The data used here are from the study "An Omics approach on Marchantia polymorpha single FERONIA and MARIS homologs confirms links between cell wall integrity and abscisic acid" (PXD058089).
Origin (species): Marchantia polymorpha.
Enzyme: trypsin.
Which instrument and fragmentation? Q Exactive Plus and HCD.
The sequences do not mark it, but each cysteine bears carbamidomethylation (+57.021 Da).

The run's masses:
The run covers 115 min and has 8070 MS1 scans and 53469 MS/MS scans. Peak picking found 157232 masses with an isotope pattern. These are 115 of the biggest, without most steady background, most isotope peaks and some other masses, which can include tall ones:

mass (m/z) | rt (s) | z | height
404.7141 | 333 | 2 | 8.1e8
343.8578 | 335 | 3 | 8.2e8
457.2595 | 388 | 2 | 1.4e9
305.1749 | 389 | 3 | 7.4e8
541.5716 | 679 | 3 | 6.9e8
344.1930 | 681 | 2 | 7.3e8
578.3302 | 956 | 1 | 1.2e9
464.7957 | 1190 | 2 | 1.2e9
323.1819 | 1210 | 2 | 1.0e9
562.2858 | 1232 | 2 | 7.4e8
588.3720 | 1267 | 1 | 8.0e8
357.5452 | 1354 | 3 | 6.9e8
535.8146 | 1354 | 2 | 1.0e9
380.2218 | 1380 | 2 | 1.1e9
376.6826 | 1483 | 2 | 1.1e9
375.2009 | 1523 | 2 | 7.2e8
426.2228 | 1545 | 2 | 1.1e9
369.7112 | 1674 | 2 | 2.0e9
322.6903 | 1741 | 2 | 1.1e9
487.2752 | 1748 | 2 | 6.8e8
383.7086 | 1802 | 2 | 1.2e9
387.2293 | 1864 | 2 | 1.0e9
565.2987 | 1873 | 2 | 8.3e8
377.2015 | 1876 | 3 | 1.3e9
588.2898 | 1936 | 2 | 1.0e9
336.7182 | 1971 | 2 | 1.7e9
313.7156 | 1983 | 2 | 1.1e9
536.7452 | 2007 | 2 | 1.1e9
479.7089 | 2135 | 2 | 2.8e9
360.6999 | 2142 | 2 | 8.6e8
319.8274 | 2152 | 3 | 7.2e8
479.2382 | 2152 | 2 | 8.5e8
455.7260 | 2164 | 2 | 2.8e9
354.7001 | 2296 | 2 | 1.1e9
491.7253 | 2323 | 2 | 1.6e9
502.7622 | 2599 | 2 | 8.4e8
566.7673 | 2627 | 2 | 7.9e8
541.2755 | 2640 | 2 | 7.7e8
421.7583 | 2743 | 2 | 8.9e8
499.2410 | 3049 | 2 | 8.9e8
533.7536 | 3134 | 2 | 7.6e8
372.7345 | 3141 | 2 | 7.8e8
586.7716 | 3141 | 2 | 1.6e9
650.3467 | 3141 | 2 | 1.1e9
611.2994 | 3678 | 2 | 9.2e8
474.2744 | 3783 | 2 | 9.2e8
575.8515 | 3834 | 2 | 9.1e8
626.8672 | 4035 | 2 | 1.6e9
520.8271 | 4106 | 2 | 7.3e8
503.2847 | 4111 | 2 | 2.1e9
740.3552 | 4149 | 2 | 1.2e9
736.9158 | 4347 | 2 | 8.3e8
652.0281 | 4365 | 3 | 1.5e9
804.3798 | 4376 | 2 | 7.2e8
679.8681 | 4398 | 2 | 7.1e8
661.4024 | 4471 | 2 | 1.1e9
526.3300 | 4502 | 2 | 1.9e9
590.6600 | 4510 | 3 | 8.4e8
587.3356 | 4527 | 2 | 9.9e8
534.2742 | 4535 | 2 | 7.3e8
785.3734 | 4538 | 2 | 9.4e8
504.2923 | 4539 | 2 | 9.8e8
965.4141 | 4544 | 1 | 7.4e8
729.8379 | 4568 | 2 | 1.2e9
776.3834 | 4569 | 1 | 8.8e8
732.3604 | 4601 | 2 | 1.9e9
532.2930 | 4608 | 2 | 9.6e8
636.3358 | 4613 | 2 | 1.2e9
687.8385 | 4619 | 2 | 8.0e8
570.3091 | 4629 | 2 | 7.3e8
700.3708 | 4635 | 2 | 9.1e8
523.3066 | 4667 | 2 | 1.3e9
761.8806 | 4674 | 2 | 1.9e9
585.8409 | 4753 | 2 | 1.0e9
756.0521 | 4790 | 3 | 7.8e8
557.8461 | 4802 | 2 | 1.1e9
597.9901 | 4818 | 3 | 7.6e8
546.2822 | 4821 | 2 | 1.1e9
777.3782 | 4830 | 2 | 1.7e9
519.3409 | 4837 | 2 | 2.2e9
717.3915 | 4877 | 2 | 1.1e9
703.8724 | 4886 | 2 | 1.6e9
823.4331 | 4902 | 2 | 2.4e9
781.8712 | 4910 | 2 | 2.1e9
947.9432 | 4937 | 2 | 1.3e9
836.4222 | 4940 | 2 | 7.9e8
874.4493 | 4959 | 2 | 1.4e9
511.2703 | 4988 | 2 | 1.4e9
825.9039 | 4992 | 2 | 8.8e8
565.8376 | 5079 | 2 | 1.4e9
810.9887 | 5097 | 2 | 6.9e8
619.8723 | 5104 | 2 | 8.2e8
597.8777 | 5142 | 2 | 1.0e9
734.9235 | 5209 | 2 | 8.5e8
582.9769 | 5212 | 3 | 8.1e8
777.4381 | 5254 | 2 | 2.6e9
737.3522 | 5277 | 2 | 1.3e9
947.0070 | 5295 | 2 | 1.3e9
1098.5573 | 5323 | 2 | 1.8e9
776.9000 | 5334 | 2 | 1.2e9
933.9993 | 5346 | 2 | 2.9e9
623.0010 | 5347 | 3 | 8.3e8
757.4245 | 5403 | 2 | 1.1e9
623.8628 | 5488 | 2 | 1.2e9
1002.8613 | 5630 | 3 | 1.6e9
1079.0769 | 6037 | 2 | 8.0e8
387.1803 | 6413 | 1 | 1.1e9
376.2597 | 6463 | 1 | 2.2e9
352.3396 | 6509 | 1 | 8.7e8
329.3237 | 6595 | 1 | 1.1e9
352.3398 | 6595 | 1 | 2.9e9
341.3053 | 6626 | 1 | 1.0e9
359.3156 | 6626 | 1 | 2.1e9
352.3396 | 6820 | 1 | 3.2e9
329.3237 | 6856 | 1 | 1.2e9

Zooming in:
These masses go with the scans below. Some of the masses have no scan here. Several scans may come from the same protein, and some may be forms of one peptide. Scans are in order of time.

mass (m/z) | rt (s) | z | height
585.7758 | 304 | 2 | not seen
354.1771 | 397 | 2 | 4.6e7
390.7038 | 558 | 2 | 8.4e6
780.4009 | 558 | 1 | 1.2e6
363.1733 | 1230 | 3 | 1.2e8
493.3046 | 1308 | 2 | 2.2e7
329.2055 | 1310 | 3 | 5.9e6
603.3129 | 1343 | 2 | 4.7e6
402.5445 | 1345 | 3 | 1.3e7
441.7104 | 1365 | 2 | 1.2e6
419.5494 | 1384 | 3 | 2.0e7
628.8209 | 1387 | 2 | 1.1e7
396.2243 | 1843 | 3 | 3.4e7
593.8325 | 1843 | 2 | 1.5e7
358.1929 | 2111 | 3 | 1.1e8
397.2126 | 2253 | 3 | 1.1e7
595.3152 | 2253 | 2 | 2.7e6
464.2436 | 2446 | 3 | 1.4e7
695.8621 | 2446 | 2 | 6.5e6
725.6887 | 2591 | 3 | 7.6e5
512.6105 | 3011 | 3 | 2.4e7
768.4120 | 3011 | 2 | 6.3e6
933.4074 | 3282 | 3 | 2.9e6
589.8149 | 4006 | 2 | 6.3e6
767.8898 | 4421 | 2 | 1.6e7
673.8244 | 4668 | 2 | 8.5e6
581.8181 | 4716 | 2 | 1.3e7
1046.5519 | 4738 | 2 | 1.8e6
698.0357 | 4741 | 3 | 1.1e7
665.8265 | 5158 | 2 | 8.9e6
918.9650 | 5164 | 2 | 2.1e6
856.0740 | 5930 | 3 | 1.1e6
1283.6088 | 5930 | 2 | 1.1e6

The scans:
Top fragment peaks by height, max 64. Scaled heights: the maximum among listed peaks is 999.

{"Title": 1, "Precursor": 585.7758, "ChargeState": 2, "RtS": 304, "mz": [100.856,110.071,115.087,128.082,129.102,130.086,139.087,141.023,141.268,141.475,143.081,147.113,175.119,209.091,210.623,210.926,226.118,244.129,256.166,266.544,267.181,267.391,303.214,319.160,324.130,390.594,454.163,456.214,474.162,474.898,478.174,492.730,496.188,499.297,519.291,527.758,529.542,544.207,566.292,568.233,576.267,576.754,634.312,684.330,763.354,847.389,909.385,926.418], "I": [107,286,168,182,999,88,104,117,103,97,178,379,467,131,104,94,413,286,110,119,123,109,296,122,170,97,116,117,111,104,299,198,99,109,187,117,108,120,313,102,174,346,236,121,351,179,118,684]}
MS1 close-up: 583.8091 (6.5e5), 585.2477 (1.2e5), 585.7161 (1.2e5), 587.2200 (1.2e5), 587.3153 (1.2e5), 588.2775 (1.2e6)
Putative peptide: DKYEDSEKR picked at isotope +1 (high, 99%)
Peak identities:
* 926.42 = y_7
* 175.12 = y_1
* 226.12 = b_2-H2O
* 763.35 = y_6
* 576.75 = precursor-NH3++
* 303.21 = y_2
* 244.13 = b_2
* 634.31 = y_5
* 519.29 = y_4
* 576.27 = precursor-H2O++
* 909.39 = y_7-NH3
* 527.76 = y_8++

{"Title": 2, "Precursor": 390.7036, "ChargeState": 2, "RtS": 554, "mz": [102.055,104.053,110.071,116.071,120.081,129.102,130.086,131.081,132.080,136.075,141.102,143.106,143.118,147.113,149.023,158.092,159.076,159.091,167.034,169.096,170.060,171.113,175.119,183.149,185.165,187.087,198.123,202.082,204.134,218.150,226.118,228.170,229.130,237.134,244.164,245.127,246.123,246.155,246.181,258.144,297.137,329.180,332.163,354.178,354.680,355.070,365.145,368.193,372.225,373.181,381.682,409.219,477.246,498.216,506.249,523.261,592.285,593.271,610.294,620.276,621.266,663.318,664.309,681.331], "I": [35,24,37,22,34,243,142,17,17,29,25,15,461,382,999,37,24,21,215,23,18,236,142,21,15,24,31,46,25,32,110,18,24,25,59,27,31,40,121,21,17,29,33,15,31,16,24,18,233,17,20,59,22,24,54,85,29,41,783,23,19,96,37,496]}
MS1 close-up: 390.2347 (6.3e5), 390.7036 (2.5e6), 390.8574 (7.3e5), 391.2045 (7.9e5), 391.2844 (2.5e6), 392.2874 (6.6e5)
Putative peptide: VASNYAR (high, 99%)
Peak identities:
* 610.29 = y_5
* 681.33 = y_6
* 143.12 = a_2
* 171.11 = b_2
* 175.12 = y_1
* 663.32 = y_6-H2O
* 523.26 = y_4
* 409.22 = y_3
* 202.08 = int. SN
* 593.27 = y_5-NH3
* 246.16 = y_2
* 664.31 = y_6-NH3
* 158.09 = y_1-NH3
* 332.16 = y_6-H2O++
* 592.29 = y_5-H2O
* 136.08 = Y immonium
* 229.13 = y_2-NH3
* 159.08 = int. AS
* 365.15 = int. SNY
* 258.14 = b_3
* 297.14 = y_5-NH3++
* 131.08 = int. AS-CO
* 354.18 = b_4-H2O

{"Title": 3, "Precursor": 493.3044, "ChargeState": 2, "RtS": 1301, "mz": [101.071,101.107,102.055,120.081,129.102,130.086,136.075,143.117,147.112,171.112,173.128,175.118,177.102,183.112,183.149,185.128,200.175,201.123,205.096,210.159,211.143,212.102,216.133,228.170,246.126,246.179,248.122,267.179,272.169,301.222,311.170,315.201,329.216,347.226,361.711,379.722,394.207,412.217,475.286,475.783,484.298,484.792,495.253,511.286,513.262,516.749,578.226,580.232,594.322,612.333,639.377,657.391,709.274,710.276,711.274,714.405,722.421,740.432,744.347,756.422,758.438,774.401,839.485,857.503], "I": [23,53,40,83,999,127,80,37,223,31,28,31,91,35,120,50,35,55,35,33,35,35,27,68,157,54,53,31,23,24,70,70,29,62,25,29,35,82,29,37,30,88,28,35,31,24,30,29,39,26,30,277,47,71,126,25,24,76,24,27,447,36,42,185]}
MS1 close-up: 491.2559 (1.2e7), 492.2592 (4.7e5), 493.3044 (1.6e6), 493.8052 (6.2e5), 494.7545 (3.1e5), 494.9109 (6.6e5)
Putative peptide: KVTPNVTVK (high, 99%)
Peak identities:
* 129.10 = y_1-H2O
* 758.44 = y_7
* 657.39 = y_6
* 147.11 = y_1
* 857.50 = y_8
* 130.09 = y_1-NH3
* 484.79 = precursor-NH3++
* 412.22 = int. VTPN
* 740.43 = b_7
* 311.17 = int. PNV
* 228.17 = b_2
* 347.23 = y_3
* 201.12 = int. VT
* 246.18 = y_2
* 101.11 = a_1
* 839.49 = b_8
* 211.14 = b_2-NH3
* 200.18 = a_2
* 183.11 = int. VT-H2O
* 212.10 = int. PN
* 511.29 = int. PNVTV
* 210.16 = b_2-H2O
* 639.38 = b_6
* 484.30 = precursor-H2O++
* 329.22 = b_3
* 379.72 = y_7++
* 173.13 = int. VT-CO
* 361.71 = b_7-H2O++
* 301.22 = a_3
* 722.42 = b_7-H2O

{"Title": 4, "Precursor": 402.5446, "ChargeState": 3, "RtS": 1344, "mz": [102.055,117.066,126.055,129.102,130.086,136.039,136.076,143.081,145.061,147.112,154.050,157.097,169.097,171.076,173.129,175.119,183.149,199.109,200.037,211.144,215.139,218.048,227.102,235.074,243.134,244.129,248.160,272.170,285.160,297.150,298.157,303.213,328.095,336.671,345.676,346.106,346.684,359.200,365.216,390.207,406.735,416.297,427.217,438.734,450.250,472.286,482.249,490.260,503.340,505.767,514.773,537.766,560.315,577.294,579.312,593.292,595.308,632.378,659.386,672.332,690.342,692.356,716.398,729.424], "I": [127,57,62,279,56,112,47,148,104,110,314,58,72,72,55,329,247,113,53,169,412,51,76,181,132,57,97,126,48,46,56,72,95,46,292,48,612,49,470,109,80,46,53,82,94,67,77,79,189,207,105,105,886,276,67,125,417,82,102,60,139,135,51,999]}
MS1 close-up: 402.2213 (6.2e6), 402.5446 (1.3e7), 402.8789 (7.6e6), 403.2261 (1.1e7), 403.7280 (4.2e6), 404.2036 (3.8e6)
Putative peptide: LESM[+15.9949]PESIKR (high, 99%)
Peak identities:
* 729.42 = y_6
* 365.22 = y_6++
* 215.14 = a_2
* 175.12 = y_1
* 243.13 = b_2
* 102.06 = E immonium
* 537.77 = y_9-H2O++
* 450.25 = y_8-CH4SO++
* 632.38 = y_5
* 438.73 = y_7++
* 406.74 = y_7-CH4SO++
* 482.25 = y_8++
* 303.21 = y_2
* 427.22 = int. PESI
* 416.30 = y_3

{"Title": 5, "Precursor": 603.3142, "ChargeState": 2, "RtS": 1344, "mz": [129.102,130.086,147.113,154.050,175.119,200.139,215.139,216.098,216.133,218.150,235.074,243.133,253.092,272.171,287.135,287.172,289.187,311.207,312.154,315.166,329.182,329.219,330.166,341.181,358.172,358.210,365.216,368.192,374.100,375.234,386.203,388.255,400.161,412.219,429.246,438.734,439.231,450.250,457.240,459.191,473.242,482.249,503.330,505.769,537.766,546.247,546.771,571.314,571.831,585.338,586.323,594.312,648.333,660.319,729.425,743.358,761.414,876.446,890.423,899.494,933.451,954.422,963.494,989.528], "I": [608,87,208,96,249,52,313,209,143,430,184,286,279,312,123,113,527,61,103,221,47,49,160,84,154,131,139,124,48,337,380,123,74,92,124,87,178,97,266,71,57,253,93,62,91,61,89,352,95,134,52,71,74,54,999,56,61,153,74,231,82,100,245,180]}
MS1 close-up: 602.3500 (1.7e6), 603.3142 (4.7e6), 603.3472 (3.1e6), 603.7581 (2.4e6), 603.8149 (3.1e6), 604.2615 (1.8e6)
The same neutral mass as scan 4, at another charge and at about the same time. Shared peaks include that scan's b_2, y_1, y_6, y_6++, y_7++ and y_8++.
Putative peptide: LESM[+15.9949]PESIKR (high, 99%)
Peak identities:
* 729.43 = y_6
* 571.31 = precursor-CH4SO++
* 215.14 = a_2
* 243.13 = b_2
* 482.25 = y_8++
* 175.12 = y_1
* 963.49 = y_8
* 899.49 = y_8-CH4SO
* 330.17 = b_3
* 365.22 = y_6++
* 312.15 = b_3-H2O
* 450.25 = y_8-CH4SO++
* 503.33 = y_4
* 537.77 = y_9-H2O++
* 546.77 = y_9++
* 438.73 = y_7++
* 594.31 = precursor-H2O++
* 459.19 = b_4-H2O
* 473.24 = y_8-H2O++
Further peaks fit a co-eluting peptide: SKLDLSQSQAK/2 at m/z 602.83, with y_1 147.11, b_2 216.13, y_2 218.15, b_3 329.22, y_6 648.33, y_7 761.41, y_8 876.45, y_9 989.53

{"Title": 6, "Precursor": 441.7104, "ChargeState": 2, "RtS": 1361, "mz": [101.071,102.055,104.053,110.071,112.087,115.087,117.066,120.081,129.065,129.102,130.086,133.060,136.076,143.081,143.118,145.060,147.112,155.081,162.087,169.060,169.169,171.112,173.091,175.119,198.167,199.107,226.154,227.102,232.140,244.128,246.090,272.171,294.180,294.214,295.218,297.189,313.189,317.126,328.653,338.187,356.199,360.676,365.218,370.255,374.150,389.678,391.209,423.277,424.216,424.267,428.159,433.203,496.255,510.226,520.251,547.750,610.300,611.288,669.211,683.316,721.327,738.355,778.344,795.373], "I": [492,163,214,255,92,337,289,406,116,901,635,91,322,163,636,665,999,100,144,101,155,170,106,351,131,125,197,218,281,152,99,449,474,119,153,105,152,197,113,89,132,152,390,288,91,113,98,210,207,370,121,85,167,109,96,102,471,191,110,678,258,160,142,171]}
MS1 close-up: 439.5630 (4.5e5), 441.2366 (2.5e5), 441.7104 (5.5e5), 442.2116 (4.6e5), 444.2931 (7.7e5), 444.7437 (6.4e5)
Putative peptide: SGQNMAFK (high, 99%)
Peak identities:
* 147.11 = y_1
* 129.10 = y_1-H2O
* 145.06 = b_2
* 130.09 = y_1-NH3
* 101.07 = Q immonium
* 294.18 = y_2
* 610.30 = y_5
* 120.08 = F immonium
* 365.22 = y_3
* 117.07 = a_2
* 721.33 = y_6-NH3
* 104.05 = M immonium
* 317.13 = int. NMA
* 795.37 = y_7
* 496.26 = y_4
* 738.36 = y_6
* 778.34 = y_7-NH3
* 389.68 = y_7-NH3++
* 374.15 = int. QNM
* 433.20 = precursor-NH3++

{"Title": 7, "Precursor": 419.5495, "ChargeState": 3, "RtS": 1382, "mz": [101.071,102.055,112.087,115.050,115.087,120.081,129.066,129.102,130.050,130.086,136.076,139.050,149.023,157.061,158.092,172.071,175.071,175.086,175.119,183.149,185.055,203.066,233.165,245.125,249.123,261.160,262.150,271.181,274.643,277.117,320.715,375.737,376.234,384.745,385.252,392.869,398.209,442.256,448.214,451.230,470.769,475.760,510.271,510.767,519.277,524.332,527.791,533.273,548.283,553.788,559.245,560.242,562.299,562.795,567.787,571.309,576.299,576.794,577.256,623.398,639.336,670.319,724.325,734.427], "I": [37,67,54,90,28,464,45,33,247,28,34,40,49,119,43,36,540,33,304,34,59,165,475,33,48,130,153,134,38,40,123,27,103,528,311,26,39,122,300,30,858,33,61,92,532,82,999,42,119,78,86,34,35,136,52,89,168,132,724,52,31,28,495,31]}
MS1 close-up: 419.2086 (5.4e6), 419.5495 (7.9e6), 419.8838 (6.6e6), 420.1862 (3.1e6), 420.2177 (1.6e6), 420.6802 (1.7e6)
Putative peptide: DSNGDQVRPLR (high, 99%)
Peak identities:
* 527.79 = y_9++
* 470.77 = y_8++
* 175.07 = a_2
* 519.28 = y_9-NH3++
* 384.75 = y_6++
* 385.25 = y_3
* 175.12 = y_1
* 203.07 = b_2
* 562.80 = y_10-NH3++
* 271.18 = y_4++
* 320.72 = y_5++
* 442.26 = y_7++
* 376.23 = y_6-NH3++
* 571.31 = y_10++
* 524.33 = y_4-NH3
* 185.06 = b_2-H2O
* 112.09 = R-NH3 immonium
* 623.40 = y_5-NH3
* 158.09 = y_1-NH3
* 101.07 = Q immonium
* 172.07 = int. NG
* 562.30 = y_10-H2O++

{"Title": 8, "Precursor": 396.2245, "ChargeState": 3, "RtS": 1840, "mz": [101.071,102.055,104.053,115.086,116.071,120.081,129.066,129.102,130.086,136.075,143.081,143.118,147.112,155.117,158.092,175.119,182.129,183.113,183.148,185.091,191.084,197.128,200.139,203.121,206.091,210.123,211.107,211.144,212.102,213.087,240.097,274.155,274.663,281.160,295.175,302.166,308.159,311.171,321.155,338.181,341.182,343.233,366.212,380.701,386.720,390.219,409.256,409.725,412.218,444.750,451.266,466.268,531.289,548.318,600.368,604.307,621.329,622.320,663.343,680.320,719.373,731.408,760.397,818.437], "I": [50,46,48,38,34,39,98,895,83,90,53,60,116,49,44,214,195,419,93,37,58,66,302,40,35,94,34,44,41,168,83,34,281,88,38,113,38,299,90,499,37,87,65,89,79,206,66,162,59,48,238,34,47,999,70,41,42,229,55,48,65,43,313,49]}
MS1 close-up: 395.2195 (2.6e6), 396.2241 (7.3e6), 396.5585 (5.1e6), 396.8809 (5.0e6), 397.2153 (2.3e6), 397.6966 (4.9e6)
Putative peptide: QVAKPDPIYR (high, 99%)
Peak identities:
* 548.32 = y_4
* 338.18 = y_2
* 760.40 = y_6
* 200.14 = a_2
* 311.17 = b_6-H2O++
* 274.66 = y_4++
* 451.27 = y_3
* 622.32 = b_6-NH3
* 175.12 = y_1
* 390.22 = precursor-H2O+++
* 213.09 = int. PD
* 210.12 = b_2-H2O
* 183.15 = int. PI-CO
* 136.08 = Y immonium
* 321.16 = y_2-NH3
* 380.70 = y_6++
* 281.16 = b_3-H2O
* 409.26 = b_4-H2O
* 719.37 = b_7-NH3
* 412.22 = int. AKPD
* 663.34 = y_5
* 101.07 = a_1
* 444.75 = y_7++
* 531.29 = y_4-NH3
* 211.14 = int. PI
* 158.09 = y_1-NH3
* 621.33 = b_6-H2O
* 185.09 = int. PD-CO
* 341.18 = int. KPD
* 211.11 = b_2-NH3

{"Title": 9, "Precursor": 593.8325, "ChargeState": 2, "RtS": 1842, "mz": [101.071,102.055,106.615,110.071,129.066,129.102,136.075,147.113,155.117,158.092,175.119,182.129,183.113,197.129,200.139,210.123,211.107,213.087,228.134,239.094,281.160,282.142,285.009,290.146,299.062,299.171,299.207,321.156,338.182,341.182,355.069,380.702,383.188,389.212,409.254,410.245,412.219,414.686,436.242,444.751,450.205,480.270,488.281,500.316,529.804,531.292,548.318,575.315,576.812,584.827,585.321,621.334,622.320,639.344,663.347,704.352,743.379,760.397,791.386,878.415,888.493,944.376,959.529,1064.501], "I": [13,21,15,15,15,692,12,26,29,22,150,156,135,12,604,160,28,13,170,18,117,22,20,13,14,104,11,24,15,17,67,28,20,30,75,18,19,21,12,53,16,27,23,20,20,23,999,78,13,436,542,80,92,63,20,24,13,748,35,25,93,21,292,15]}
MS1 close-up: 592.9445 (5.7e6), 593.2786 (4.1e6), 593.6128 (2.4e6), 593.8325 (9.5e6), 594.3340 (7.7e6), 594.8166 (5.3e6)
Same neutral mass as scan 8, at another charge and at about the same time. The peaks in common include scan 8's y_1, y_2, y_4, y_5, y_6, y_6++ and y_7++.
Putative peptide: QVAKPDPIYR (high, 99%)
Peak identities:
* 548.32 = y_4
* 760.40 = y_6
* 200.14 = a_2
* 585.32 = precursor-NH3++
* 584.83 = precursor-H2O++
* 959.53 = y_8
* 228.13 = b_2
* 210.12 = b_2-H2O
* 175.12 = y_1
* 281.16 = b_3-H2O
* 299.17 = b_3
* 888.49 = y_7
* 622.32 = b_6-NH3
* 621.33 = b_6-H2O
* 409.25 = b_4-H2O
* 639.34 = b_6
* 444.75 = y_7++
* 211.11 = b_2-NH3
* 380.70 = y_6++
* 480.27 = y_8++
* 321.16 = y_2-NH3
* 531.29 = y_4-NH3
* 158.09 = y_1-NH3
* 282.14 = b_3-NH3
* 663.35 = y_5
* 529.80 = y_9++
* 412.22 = int. AKPD
* 341.18 = int. KPD
* 338.18 = y_2
* 101.07 = a_1
* 743.38 = y_6-NH3
* 213.09 = int. PD
* 136.08 = Y immonium
* 299.21 = int. VAK
Further peaks fit a co-eluting peptide: M[+15.9949]GATHTVNASSESVVDR/3 at m/z 592.94, with y_2 290.15, y_3 389.21, y_4 488.28, y_5 575.32, y_6 704.35, y_7 791.39, y_8 878.42

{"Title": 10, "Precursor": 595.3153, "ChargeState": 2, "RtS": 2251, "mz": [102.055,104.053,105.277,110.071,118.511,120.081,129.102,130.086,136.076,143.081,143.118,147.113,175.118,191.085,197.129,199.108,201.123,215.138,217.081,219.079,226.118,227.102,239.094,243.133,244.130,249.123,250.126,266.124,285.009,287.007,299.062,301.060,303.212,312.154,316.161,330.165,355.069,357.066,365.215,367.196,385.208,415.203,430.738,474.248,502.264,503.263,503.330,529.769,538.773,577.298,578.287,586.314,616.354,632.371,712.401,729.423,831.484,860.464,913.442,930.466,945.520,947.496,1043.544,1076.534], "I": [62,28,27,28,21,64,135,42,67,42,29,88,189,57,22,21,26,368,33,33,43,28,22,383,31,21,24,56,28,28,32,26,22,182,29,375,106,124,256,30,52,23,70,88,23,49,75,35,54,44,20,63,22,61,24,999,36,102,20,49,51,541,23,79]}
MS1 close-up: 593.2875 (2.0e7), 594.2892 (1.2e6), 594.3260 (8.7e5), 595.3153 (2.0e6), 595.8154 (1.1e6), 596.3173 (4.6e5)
Against scan 4, this peptide measures about 16.00 Da lighter. Recurring here: that scan's b_2, y_1, y_2, y_5, y_6 and y_6++. Shifted by that mass, divided by the ion's charge: that scan's y_7++ to 430.74, y_8++ to 474.25.
Putative peptide: LESMPESIKR (high, 99%)
Peak identities:
* 729.42 = y_6
* 947.50 = y_8
* 243.13 = b_2
* 330.17 = b_3
* 215.14 = a_2
* 365.22 = y_6++
* 175.12 = y_1
* 312.15 = b_3-H2O
* 860.46 = y_7
* 474.25 = y_8++
* 1076.53 = y_9
* 503.33 = y_4
* 430.74 = y_7++
* 586.31 = precursor-H2O++
* 102.06 = E immonium
* 632.37 = y_5
* 191.09 = int. SM-CO
* 538.77 = y_9++
* 930.47 = y_8-NH3
* 529.77 = y_9-H2O++
* 217.08 = int. ES
* 219.08 = int. SM
* 227.10 = int. PE
* 104.05 = M immonium
* 201.12 = int. SI
* 712.40 = y_6-NH3
* 303.21 = y_2
* 199.11 = int. PE-CO

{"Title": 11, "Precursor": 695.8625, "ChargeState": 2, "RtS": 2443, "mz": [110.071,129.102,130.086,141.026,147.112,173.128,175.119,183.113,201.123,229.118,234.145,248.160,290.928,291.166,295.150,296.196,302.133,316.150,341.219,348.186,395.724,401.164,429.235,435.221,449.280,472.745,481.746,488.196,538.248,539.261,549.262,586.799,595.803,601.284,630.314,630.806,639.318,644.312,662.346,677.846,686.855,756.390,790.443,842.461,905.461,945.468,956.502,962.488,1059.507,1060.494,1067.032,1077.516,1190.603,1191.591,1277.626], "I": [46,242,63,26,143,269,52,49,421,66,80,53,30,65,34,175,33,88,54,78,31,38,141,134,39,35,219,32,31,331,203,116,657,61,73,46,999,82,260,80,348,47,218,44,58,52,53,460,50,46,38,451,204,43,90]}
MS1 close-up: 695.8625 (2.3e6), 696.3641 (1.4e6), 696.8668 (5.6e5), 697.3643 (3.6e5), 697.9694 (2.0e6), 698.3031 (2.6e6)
Putative peptide: LSLDGDKLNSGGSK (high, 99%)
Peak identities:
* 639.32 = y_13++
* 595.80 = y_12++
* 962.49 = y_10
* 1077.52 = y_11
* 201.12 = b_2
* 686.86 = precursor-H2O++
* 539.26 = y_11++
* 173.13 = a_2
* 662.35 = y_7
* 129.10 = y_1-H2O
* 481.75 = y_10++
* 790.44 = y_8
* 1190.60 = y_12
* 549.26 = y_6
* 296.20 = b_3-H2O
* 147.11 = y_1
* 429.24 = b_4
* 435.22 = y_5
* 586.80 = y_12-H2O++
* 1277.63 = y_13
* 316.15 = int. SLD
* 234.15 = y_2
* 348.19 = y_4
* 630.31 = y_13-H2O++
* 229.12 = int. LD
* 291.17 = y_3
* 130.09 = y_1-NH3
* 601.28 = b_6
* 905.46 = y_9
* 956.50 = b_9
* 945.47 = y_10-NH3
* 1059.51 = y_11-H2O
* 183.11 = b_2-H2O
* 630.81 = y_13-NH3++
* 1060.49 = y_11-NH3
* 842.46 = b_8
* 401.16 = int. LDGD
* 472.75 = y_10-H2O++
* 395.72 = y_8++

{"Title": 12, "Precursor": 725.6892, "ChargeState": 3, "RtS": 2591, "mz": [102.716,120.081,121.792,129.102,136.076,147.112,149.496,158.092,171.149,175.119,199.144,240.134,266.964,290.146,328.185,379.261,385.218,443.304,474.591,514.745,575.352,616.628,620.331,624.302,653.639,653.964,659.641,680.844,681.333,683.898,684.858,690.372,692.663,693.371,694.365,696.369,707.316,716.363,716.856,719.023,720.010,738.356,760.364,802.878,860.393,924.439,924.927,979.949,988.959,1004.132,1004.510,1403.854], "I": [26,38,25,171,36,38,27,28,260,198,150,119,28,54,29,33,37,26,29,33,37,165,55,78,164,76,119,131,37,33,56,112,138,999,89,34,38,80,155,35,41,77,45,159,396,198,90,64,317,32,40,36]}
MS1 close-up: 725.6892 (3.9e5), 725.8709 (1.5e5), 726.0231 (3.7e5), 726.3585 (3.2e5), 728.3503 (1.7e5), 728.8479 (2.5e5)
Putative peptide: VVEKDEDLSLAATDRNEDR (high, 99%)
Peak identities:
* 860.39 = y_15++
* 988.96 = y_17++
* 171.15 = a_2
* 175.12 = y_1
* 924.44 = y_16++
* 616.63 = y_16+++
* 802.88 = y_14++
* 199.14 = b_2
* 692.66 = y_18+++
* 680.84 = y_12++
* 659.64 = y_17+++
* 624.30 = y_11++
* 738.36 = y_13++
* 979.95 = y_17-H2O++
* 290.15 = y_2
* 720.01 = precursor-NH3+++
* 328.19 = b_3
* 158.09 = y_1-NH3

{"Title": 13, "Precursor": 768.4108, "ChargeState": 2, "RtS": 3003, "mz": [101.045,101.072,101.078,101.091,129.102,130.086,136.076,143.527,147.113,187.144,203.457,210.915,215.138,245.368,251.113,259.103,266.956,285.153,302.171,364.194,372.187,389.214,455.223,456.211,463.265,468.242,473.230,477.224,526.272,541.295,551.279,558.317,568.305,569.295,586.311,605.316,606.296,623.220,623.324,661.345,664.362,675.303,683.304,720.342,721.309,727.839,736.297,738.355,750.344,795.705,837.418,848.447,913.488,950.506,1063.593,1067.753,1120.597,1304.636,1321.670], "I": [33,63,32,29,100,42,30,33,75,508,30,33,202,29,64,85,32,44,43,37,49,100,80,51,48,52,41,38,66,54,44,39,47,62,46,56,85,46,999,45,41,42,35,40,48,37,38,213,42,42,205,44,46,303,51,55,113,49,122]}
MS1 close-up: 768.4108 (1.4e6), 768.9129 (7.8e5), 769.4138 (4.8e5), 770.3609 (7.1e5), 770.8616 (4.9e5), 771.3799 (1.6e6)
Putative peptide: TLSNGLLVDPHNQK (high, 99%)
Peak identities:
* 623.32 = y_5
* 187.14 = a_2
* 950.51 = y_8
* 738.36 = y_6
* 837.42 = y_7
* 215.14 = b_2
* 1321.67 = y_12
* 1120.60 = y_10
* 129.10 = y_1-H2O
* 389.21 = y_3
* 259.10 = int. SNG
* 606.30 = y_5-NH3
* 455.22 = b_5-H2O
* 147.11 = y_1
* 526.27 = y_4
* 101.07 = Q immonium
* 569.30 = b_6-NH3
* 456.21 = b_5-NH3
* 1063.59 = y_9
* 1304.64 = y_12-NH3
* 372.19 = y_3-NH3
* 568.31 = b_6-H2O
* 913.49 = b_9
* 586.31 = b_6
* 661.35 = y_12++
* 285.15 = int. NGL
* 302.17 = b_3
* 130.09 = y_1-NH3
* 473.23 = b_5
* 720.34 = y_6-H2O

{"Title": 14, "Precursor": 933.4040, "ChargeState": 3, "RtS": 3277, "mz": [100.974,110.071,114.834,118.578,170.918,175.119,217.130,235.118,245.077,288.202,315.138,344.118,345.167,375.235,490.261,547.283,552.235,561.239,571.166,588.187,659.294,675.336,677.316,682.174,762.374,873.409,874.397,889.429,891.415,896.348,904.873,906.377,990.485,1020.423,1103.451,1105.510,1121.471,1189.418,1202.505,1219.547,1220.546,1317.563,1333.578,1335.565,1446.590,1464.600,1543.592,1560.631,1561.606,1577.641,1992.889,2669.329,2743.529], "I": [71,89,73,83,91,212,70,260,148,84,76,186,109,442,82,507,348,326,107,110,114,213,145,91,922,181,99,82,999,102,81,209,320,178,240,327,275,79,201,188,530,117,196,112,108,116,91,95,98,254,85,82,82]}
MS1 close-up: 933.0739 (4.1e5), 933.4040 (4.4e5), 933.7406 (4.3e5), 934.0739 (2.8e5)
Putative peptide: HPQWQNDNTVDENNDVESQGDSLR picked at isotope +1 (fairly high, 95%)
Peak identities:
* 891.42 = y_8
* 762.37 = y_7
* 1220.55 = b_10
* 547.28 = y_5
* 375.24 = y_3
* 552.24 = b_9-H2O++
* 1105.51 = y_10
* 561.24 = b_9++
* 990.49 = y_9
* 1121.47 = b_9
* 235.12 = b_2
* 1577.64 = y_14
* 1103.45 = b_9-H2O
* 675.34 = y_6
* 175.12 = y_1
* 906.38 = b_7
* 1333.58 = y_12
* 1219.55 = y_11
* 344.12 = int. NDN
* 873.41 = y_8-H2O
* 1020.42 = b_8
* 245.08 = int. DE
* 677.32 = b_5
* 1317.56 = b_11-H2O
* 1464.60 = b_12
* 659.29 = b_5-H2O
* 1335.57 = b_11
* 345.17 = b_3-H2O
* 1446.59 = b_12-H2O
* 874.40 = y_8-NH3
* 1561.61 = b_13-NH3
* 1560.63 = b_13-H2O
* 110.07 = H immonium
* 288.20 = y_2
* 490.26 = y_4

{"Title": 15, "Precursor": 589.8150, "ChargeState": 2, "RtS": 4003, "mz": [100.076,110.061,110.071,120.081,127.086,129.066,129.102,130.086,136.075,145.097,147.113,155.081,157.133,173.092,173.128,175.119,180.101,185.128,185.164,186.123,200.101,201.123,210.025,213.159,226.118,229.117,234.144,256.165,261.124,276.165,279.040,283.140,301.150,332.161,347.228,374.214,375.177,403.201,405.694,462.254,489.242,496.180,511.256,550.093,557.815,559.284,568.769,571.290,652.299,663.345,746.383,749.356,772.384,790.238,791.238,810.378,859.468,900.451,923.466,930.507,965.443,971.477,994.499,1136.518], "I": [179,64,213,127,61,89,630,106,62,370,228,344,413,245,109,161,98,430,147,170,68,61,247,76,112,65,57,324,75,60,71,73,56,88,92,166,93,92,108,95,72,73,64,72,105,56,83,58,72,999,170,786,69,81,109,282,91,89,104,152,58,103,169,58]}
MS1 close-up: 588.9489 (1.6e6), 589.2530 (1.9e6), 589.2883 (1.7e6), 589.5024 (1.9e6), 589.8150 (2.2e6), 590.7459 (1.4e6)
Putative peptide: ALALM[+15.9949]PEVYR (high, 99%)
Peak identities:
* 663.35 = y_5
* 185.13 = b_2
* 157.13 = a_2
* 256.17 = b_3
* 810.38 = y_6
* 746.38 = y_6-CH4SO
* 994.50 = y_8
* 175.12 = y_1
* 930.51 = y_8-CH4SO
* 405.69 = y_6++
* 557.82 = precursor-CH4SO++
* 923.47 = y_7
* 859.47 = y_7-CH4SO
* 332.16 = int. ALM[+15.9949]
* 489.24 = y_8-NH3++
* 136.08 = Y immonium

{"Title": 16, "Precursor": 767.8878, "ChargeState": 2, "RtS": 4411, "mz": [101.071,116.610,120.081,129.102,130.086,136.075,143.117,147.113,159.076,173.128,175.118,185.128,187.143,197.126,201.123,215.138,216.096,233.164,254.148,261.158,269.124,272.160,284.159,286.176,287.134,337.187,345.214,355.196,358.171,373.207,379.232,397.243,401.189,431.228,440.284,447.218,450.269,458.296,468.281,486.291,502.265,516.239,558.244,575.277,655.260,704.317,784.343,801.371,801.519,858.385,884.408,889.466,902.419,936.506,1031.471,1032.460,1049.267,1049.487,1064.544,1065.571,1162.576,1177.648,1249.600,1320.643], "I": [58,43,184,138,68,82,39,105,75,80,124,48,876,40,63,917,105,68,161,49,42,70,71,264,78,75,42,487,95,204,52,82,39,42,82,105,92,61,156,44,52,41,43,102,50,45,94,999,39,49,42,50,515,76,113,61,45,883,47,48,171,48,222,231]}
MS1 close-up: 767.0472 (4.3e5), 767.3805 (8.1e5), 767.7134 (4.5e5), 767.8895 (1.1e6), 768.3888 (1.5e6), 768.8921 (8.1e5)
Putative peptide: TLASIFTPEQNGEK (high, 99%)
Peak identities:
* 801.37 = y_7
* 215.14 = b_2
* 1049.49 = y_9
* 187.14 = a_2
* 902.42 = y_8
* 355.20 = b_4-H2O
* 286.18 = b_3
* 1320.64 = y_12
* 1249.60 = y_11
* 373.21 = b_4
* 120.08 = F immonium
* 1162.58 = y_10
* 254.15 = int. LAS-H2O
* 468.28 = b_5-H2O
* 129.10 = y_1-H2O
* 1031.47 = y_9-H2O
* 447.22 = y_4
* 147.11 = y_1
* 575.28 = y_5
* 784.34 = y_7-NH3
* 173.13 = int. SI-CO
* 159.08 = int. AS
* 272.16 = int. LAS
* 130.09 = y_1-NH3
* 233.16 = int. IF-CO
* 201.12 = int. SI
* 1032.46 = y_9-NH3
* 458.30 = a_5
* 101.07 = Q immonium
* 261.16 = int. IF
* 185.13 = int. LA
* 704.32 = y_6
* 486.29 = b_5
* 558.24 = y_5-NH3
* 884.41 = y_8-H2O
* 345.21 = a_4
* 516.24 = y_9-H2O++
* 197.13 = b_2-H2O
* 401.19 = y_7++
Further peaks fit a co-eluting peptide: NTAALQGNITFSVAK/2 at m/z 767.91, with b_2 216.10, b_3 287.13, b_4 358.17, y_9 936.51, y_11 1177.65

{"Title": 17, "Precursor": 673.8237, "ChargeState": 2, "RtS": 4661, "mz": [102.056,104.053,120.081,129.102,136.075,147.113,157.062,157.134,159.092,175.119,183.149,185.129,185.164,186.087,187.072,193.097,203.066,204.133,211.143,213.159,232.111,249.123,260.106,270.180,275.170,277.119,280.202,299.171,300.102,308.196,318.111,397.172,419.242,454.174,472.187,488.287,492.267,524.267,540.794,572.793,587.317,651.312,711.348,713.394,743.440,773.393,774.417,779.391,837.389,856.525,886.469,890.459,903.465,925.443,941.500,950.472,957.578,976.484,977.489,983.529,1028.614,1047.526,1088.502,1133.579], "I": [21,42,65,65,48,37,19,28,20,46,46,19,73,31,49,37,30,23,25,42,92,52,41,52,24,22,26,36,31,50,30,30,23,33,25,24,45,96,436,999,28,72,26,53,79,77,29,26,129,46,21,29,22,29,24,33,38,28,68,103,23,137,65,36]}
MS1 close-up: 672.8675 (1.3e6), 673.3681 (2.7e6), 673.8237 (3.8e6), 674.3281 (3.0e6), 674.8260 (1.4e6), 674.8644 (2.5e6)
Putative peptide: SDPPIWSEIM[+15.9949]R (high, 99%)
Peak identities:
* 572.79 = y_9++
* 540.79 = y_9-CH4SO++
* 1047.53 = y_8
* 837.39 = y_6
* 983.53 = y_8-CH4SO
* 524.27 = y_8++
* 773.39 = y_6-CH4SO
* 651.31 = y_5
* 308.20 = int. PPI
* 175.12 = y_1
* 492.27 = y_8-CH4SO++
* 104.05 = M immonium
* 950.47 = y_7
* 203.07 = b_2
* 397.17 = b_4
* 587.32 = y_5-CH4SO
* 102.06 = E immonium
* 159.09 = W immonium
Further peaks fit a co-eluting peptide: EGMATLAALNVAGK/2 at m/z 673.36, with y_1 147.11, b_2 187.07, y_2 204.13, y_3 275.17, b_3 318.11, y_8 743.44, y_9 856.53, y_11 1028.61

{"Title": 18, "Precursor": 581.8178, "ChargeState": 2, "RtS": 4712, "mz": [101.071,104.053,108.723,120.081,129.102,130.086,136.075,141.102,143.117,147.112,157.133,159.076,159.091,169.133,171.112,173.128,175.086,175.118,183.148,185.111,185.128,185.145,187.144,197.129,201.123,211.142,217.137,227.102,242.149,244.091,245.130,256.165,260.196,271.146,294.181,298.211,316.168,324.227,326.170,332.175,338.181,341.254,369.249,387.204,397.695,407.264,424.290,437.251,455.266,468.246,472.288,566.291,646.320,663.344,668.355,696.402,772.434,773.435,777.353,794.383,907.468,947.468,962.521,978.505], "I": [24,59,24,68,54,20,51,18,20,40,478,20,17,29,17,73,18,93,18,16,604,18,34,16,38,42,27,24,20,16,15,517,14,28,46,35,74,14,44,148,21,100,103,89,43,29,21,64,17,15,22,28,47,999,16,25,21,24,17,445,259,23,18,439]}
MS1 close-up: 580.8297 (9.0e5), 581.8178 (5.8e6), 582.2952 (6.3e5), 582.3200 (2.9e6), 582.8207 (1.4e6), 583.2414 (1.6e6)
Against scan 15, this peptide measures about 15.99 Da lighter. Recurring here: scan 15's b_2, b_3, y_1 and y_5. Shifted by that mass, divided by the ion's charge: that scan's y_6 to 794.38, y_6++ to 397.70, y_7 to 907.47, y_8 to 978.51.
Putative peptide: ALALMPEVYR (high, 99%)
Peak identities:
* 663.34 = y_5
* 185.13 = b_2
* 256.17 = b_3
* 157.13 = a_2
* 794.38 = y_6
* 978.51 = y_8
* 907.47 = y_7
* 332.18 = y_5++
* 369.25 = b_4
* 341.25 = a_4
* 175.12 = y_1
* 316.17 = int. ALM
* 437.25 = y_3
* 104.05 = M immonium
* 136.08 = Y immonium
* 646.32 = y_5-NH3
* 326.17 = int. PEV
* 397.70 = y_6++
* 298.21 = int. LAL
* 566.29 = y_4
* 217.14 = int. LM-CO
* 227.10 = int. PE
* 338.18 = y_2
* 777.35 = y_6-NH3
* 245.13 = int. LM

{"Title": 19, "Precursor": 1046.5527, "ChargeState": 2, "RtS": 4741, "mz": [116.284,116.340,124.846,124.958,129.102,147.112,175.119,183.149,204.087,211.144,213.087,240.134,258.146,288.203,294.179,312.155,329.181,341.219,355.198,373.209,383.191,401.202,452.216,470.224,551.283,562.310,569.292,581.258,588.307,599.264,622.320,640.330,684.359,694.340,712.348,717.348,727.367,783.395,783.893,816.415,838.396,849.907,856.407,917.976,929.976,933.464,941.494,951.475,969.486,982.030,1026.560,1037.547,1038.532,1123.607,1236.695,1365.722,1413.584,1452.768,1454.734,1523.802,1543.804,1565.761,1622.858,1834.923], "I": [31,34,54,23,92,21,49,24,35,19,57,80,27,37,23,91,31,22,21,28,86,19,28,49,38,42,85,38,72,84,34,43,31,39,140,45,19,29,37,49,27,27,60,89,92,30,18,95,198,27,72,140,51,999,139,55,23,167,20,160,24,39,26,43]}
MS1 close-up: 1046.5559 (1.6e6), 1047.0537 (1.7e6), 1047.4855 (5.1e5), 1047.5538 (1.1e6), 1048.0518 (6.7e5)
Putative peptide: EKPDVASELPPIVEGNEIR (high, 99%)
Peak identities:
* 1123.61 = y_10
* 969.49 = b_9
* 1452.77 = y_13
* 1523.80 = y_14
* 1037.55 = precursor-H2O++
* 1236.70 = y_11
* 951.48 = b_9-H2O
* 312.16 = int. PDV
* 917.98 = y_17++
* 383.19 = int. PDVA
* 569.29 = b_5
* 599.26 = int. PDVASE
* 240.13 = b_2-H2O
* 1026.56 = y_9
* 588.31 = y_5
* 856.41 = b_8
* 213.09 = int. PD
* 1365.72 = y_12
* 470.22 = b_4
* 816.42 = y_7
* 175.12 = y_1
* 717.35 = y_6
* 1834.92 = y_17
* 640.33 = b_6
* 562.31 = y_10++
* 551.28 = b_5-H2O
* 288.20 = y_2
* 622.32 = b_6-H2O
* 452.22 = b_4-H2O
* 838.40 = b_8-H2O
* 258.15 = b_2
* 982.03 = y_18++
* 1622.86 = y_15
* 183.15 = int. LP-CO
* 1543.80 = b_15-H2O
* 355.20 = b_3
* 401.20 = int. ASEL
* 211.14 = int. LP
* 727.37 = b_7
* 941.49 = a_9

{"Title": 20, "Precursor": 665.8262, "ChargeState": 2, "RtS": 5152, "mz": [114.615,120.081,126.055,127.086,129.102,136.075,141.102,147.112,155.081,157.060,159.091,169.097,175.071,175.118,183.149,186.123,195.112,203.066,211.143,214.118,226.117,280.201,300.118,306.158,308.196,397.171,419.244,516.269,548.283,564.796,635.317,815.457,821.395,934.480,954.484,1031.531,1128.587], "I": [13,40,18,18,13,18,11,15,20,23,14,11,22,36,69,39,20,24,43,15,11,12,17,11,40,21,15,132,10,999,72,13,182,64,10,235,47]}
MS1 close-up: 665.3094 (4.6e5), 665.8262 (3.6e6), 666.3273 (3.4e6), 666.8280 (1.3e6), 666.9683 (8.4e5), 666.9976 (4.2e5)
Compared with scan 17, this peptide measures about 16.00 Da lighter. The peaks in common include that scan's b_2, b_4 and y_1. Moved by the same mass, divided by the ion's charge: scan 17's y_5 to 635.32, y_6 to 821.40, y_7 to 934.48, y_8 to 1031.53, y_8++ to 516.27.
Putative peptide: SDPPIWSEIMR (high, 99%)
Peak identities:
* 564.80 = y_9++
* 1031.53 = y_8
* 821.40 = y_6
* 516.27 = y_8++
* 635.32 = y_5
* 183.15 = int. PI-CO
* 934.48 = y_7
* 1128.59 = y_9
* 211.14 = int. PI
* 308.20 = int. PPI
* 175.12 = y_1
* 203.07 = b_2
* 175.07 = a_2
* 397.17 = b_4
* 195.11 = int. PP
* 300.12 = b_3
* 419.24 = y_3
* 159.09 = W immonium
* 306.16 = y_2
* 548.28 = y_4

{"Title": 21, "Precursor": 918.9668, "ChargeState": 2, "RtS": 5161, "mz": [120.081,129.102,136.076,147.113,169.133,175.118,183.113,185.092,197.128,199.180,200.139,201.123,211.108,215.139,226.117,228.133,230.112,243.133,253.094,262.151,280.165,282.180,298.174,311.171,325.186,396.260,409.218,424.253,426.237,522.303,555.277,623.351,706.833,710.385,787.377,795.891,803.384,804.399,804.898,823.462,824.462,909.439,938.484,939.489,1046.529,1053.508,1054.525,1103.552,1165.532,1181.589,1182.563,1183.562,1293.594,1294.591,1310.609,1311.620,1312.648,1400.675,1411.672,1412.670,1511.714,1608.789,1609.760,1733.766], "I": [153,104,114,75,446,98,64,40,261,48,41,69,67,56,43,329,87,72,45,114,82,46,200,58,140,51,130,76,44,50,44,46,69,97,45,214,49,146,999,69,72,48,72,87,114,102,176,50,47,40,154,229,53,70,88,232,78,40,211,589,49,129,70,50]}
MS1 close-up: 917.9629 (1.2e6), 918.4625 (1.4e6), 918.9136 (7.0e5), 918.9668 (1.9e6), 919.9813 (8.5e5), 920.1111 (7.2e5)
Putative peptide: LNPVTQEDDLSTLFSR picked at isotope +2 (fairly high, 95%)
Peak identities:
* 804.90 = y_14++ M+1
* 1412.67 = y_12 M+1
* 228.13 = b_2
* 1311.62 = y_11 M+1
* 1183.56 = y_10 M+1
* 795.89 = y_14-NH3++
* 1411.67 = y_12
* 298.17 = int. PVT
* 1182.56 = y_10
* 120.08 = F immonium
* 804.40 = y_14++
* 325.19 = b_3
* 409.22 = y_3
* 262.15 = y_2
* 1053.51 = y_9
* 175.12 = y_1
* 710.39 = y_6
* 1310.61 = y_11
* 939.49 = y_8 M+1
* 280.17 = int. PVT-H2O
* 424.25 = b_4
* 824.46 = y_7 M+1
* 938.48 = y_8
* 1294.59 = y_11-NH3 M+1
* 823.46 = y_7
* 211.11 = b_2-NH3
* 311.17 = int. NPV
* 1293.59 = y_11-NH3
* 396.26 = a_4
* 522.30 = y_4
* 909.44 = precursor-NH3++
* 1165.53 = y_10-NH3
* 623.35 = y_5
* 555.28 = int. PVTQE
* 200.14 = a_2

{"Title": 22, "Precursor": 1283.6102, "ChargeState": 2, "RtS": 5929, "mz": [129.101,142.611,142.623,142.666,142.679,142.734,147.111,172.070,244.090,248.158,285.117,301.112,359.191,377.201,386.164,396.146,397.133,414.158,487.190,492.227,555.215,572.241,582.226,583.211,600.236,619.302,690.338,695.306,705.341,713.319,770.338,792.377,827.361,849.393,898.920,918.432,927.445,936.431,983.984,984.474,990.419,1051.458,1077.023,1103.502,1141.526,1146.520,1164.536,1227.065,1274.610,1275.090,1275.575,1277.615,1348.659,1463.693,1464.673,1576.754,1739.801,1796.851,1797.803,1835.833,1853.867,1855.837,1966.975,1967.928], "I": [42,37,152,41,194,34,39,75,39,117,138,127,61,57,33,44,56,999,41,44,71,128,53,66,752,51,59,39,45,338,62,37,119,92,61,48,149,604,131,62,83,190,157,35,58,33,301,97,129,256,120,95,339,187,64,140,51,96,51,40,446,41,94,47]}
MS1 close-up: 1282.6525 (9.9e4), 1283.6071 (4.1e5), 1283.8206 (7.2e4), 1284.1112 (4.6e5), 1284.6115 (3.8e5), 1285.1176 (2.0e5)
Putative peptide: [+42.0106]-AGNEWIGGYLDAILDSGSGRDETK (high, 99%)
Peak identities:
* 414.16 = b_4
* 600.24 = b_5
* 936.43 = y_9
* 1853.87 = y_18
* 1348.66 = y_13
* 713.32 = b_6
* 1164.54 = y_11
* 1275.09 = precursor-NH3++
* 1051.46 = y_10
* 1463.69 = y_14
* 1077.02 = y_20++
* 927.45 = y_18++
* 1576.75 = y_15
* 285.12 = b_3
* 983.98 = y_19++
* 1274.61 = precursor-H2O++
* 572.24 = a_5
* 301.11 = int. GNE
* 827.36 = b_8
* 248.16 = y_2
* 1227.07 = y_23++
* 1796.85 = y_17
* 1277.62 = y_12
* 1966.98 = y_19
* 849.39 = y_8
* 990.42 = b_9
* 172.07 = int. GN
* 583.21 = b_5-NH3
* 770.34 = b_7
* 898.92 = y_17++
* 359.19 = y_3-H2O
* 1141.53 = y_21++
* 377.20 = y_3
* 397.13 = b_4-NH3
* 582.23 = b_5-H2O
* 1739.80 = y_16
* 918.43 = y_9-H2O
* 705.34 = y_6
* 396.15 = b_4-H2O
* 492.23 = y_4
* 129.10 = y_1-H2O
* 487.19 = int. GNEW
* 1835.83 = y_18-H2O
* 244.09 = int. NE
* 147.11 = y_1
* 695.31 = b_6-H2O
* 792.38 = y_7
* 1103.50 = b_10
* 386.16 = a_4
* 1146.52 = y_11-H2O

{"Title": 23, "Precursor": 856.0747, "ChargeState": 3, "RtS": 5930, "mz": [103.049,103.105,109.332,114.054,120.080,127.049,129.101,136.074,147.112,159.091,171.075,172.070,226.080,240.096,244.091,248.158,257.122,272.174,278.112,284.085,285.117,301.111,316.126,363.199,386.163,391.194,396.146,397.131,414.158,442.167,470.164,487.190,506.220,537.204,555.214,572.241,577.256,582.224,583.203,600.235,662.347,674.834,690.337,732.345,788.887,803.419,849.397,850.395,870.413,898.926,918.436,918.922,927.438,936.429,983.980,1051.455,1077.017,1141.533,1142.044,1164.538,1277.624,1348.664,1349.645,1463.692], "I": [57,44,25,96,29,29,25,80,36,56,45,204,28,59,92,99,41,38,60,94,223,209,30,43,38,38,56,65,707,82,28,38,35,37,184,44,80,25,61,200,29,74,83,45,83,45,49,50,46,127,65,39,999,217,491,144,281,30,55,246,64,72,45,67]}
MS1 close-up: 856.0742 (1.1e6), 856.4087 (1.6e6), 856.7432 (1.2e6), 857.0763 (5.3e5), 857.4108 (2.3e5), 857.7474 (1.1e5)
Same neutral mass as scan 22, in a different charge state and at about the same time. Shared peaks include that scan's y_12, y_13, y_14, y_17++, y_18++, y_19++, y_20++ and y_21++.
Putative peptide: [+42.0106]-AGNEWIGGYLDAILDSGSGRDETK (high, 99%)
Peak identities:
* 927.44 = y_18++
* 414.16 = b_4
* 983.98 = y_19++
* 1077.02 = y_20++
* 1164.54 = y_11
* 285.12 = b_3
* 936.43 = y_9
* 301.11 = int. GNE
* 172.07 = int. GN
* 600.24 = b_5
* 1051.46 = y_10
* 898.93 = y_17++
* 248.16 = y_2
* 114.05 = b_1
* 244.09 = int. NE
* 788.89 = y_15++
* 136.07 = Y immonium
* 674.83 = y_13++
* 1348.66 = y_13
* 1463.69 = y_14
* 397.13 = b_4-NH3
* 1277.62 = y_12
* 583.20 = b_5-NH3
* 278.11 = int. GGY
* 396.15 = b_4-H2O
* 159.09 = W immonium
* 1142.04 = y_21++ M+1
* 850.40 = precursor-NH3+++
* 849.40 = y_8
* 870.41 = y_16++
* 171.08 = b_2
* 732.35 = y_14++
* 572.24 = a_5
* 257.12 = a_3
* 918.92 = y_18-NH3++
* 386.16 = a_4
* 391.19 = int. IGGY
* 487.19 = int. GNEW
* 147.11 = y_1
* 1141.53 = y_21++
* 316.13 = int. EW
* 226.08 = int. NE-H2O
* 129.10 = y_1-H2O
* 582.22 = b_5-H2O

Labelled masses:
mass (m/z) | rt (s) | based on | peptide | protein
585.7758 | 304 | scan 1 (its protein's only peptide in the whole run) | DKYEDSEKR picked at isotope +1 | peptidylprolyl isomerase (A0AAF6BL90) (rests on one peptide)
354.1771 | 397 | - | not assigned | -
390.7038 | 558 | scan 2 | VASNYAR | Sucrose-phosphate synthase (A0A176W6G9)
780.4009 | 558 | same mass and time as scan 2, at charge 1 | VASNYAR | Sucrose-phosphate synthase (A0A176W6G9)
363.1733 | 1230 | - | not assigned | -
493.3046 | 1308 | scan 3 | KVTPNVTVK | rps7
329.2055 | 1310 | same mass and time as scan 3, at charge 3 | KVTPNVTVK | rps7
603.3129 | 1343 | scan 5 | LESM[+15.9949]PESIKR | Sucrose-phosphate synthase (A0A176W6G9)
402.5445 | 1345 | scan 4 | LESM[+15.9949]PESIKR | Sucrose-phosphate synthase (A0A176W6G9)
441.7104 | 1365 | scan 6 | SGQNMAFK | rps7
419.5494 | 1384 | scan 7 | DSNGDQVRPLR | Sucrose-phosphate synthase (A0A176W6G9)
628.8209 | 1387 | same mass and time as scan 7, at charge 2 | DSNGDQVRPLR | Sucrose-phosphate synthase (A0A176W6G9)
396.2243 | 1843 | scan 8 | QVAKPDPIYR | rps7
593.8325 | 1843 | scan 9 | QVAKPDPIYR | rps7
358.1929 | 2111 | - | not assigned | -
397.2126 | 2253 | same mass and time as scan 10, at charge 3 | LESMPESIKR | Sucrose-phosphate synthase (A0A176W6G9)
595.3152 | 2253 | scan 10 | LESMPESIKR | Sucrose-phosphate synthase (A0A176W6G9)
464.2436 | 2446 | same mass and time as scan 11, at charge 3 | LSLDGDKLNSGGSK | Sucrose-phosphate synthase (A0A176W6G9)
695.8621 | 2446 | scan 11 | LSLDGDKLNSGGSK | Sucrose-phosphate synthase (A0A176W6G9)
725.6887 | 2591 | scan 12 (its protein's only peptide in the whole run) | VVEKDEDLSLAATDRNEDR | peptidylprolyl isomerase (A0AAF6BL90) (rests on one peptide)
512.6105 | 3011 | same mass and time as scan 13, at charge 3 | TLSNGLLVDPHNQK | Sucrose-phosphate synthase (A0A176W6G9)
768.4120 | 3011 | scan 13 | TLSNGLLVDPHNQK | Sucrose-phosphate synthase (A0A176W6G9)
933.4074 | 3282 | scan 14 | HPQWQNDNTVDENNDVESQGDSLR picked at isotope +1 | Sucrose-phosphate synthase (A0A176W6G9)
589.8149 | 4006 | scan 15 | ALALM[+15.9949]PEVYR | Sucrose-phosphate synthase (A0A176W6G9)
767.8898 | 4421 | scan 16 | TLASIFTPEQNGEK | Sucrose-phosphate synthase (A0A176W6G9)
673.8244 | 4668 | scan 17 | SDPPIWSEIM[+15.9949]R | Sucrose-phosphate synthase (A0A176W6G9)
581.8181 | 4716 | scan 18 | ALALMPEVYR | Sucrose-phosphate synthase (A0A176W6G9)
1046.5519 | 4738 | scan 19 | EKPDVASELPPIVEGNEIR | Sucrose-phosphate synthase (A0A176W6G9)
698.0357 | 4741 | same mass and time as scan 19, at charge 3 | EKPDVASELPPIVEGNEIR | Sucrose-phosphate synthase (A0A176W6G9)
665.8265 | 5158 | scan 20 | SDPPIWSEIMR | Sucrose-phosphate synthase (A0A176W6G9)
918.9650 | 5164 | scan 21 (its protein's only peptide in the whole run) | LNPVTQEDDLSTLFSR picked at isotope +2 | peptidylprolyl isomerase (A0AAF6BL90) (rests on one peptide)
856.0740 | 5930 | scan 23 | [+42.0106]-AGNEWIGGYLDAILDSGSGRDETK | Sucrose-phosphate synthase (A0A176W6G9)
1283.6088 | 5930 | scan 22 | [+42.0106]-AGNEWIGGYLDAILDSGSGRDETK | Sucrose-phosphate synthase (A0A176W6G9)

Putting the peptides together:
- Scans 1, 12 and 21: 3 peptides of peptidylprolyl isomerase (Mp_5g22800, A0AAF6BL90). These scans cover residues 249-264, 689-697 and 998-1016 of its 1281 residues.
- Scans 2, 4, 5, 7, 10, 11, 13, 14, 15, 16, 17, 18, 19, 20, 22 and 23: 11 peptides of Sucrose-phosphate synthase (AXG93_1335s1210, A0A176W6G9). These scans cover residues 2-25, 130-148, 204-213, 471-481, 621-634, 684-707, 716-729, 745-755, 763-772, 910-923 and 1045-1051 of its 1083 residues.
- Scans 3, 6, 8 and 9: 3 peptides of Small ribosomal subunit protein uS7c (rps7, P06360). These scans cover residues 10-19, 68-76 and 112-119 of its 155 residues.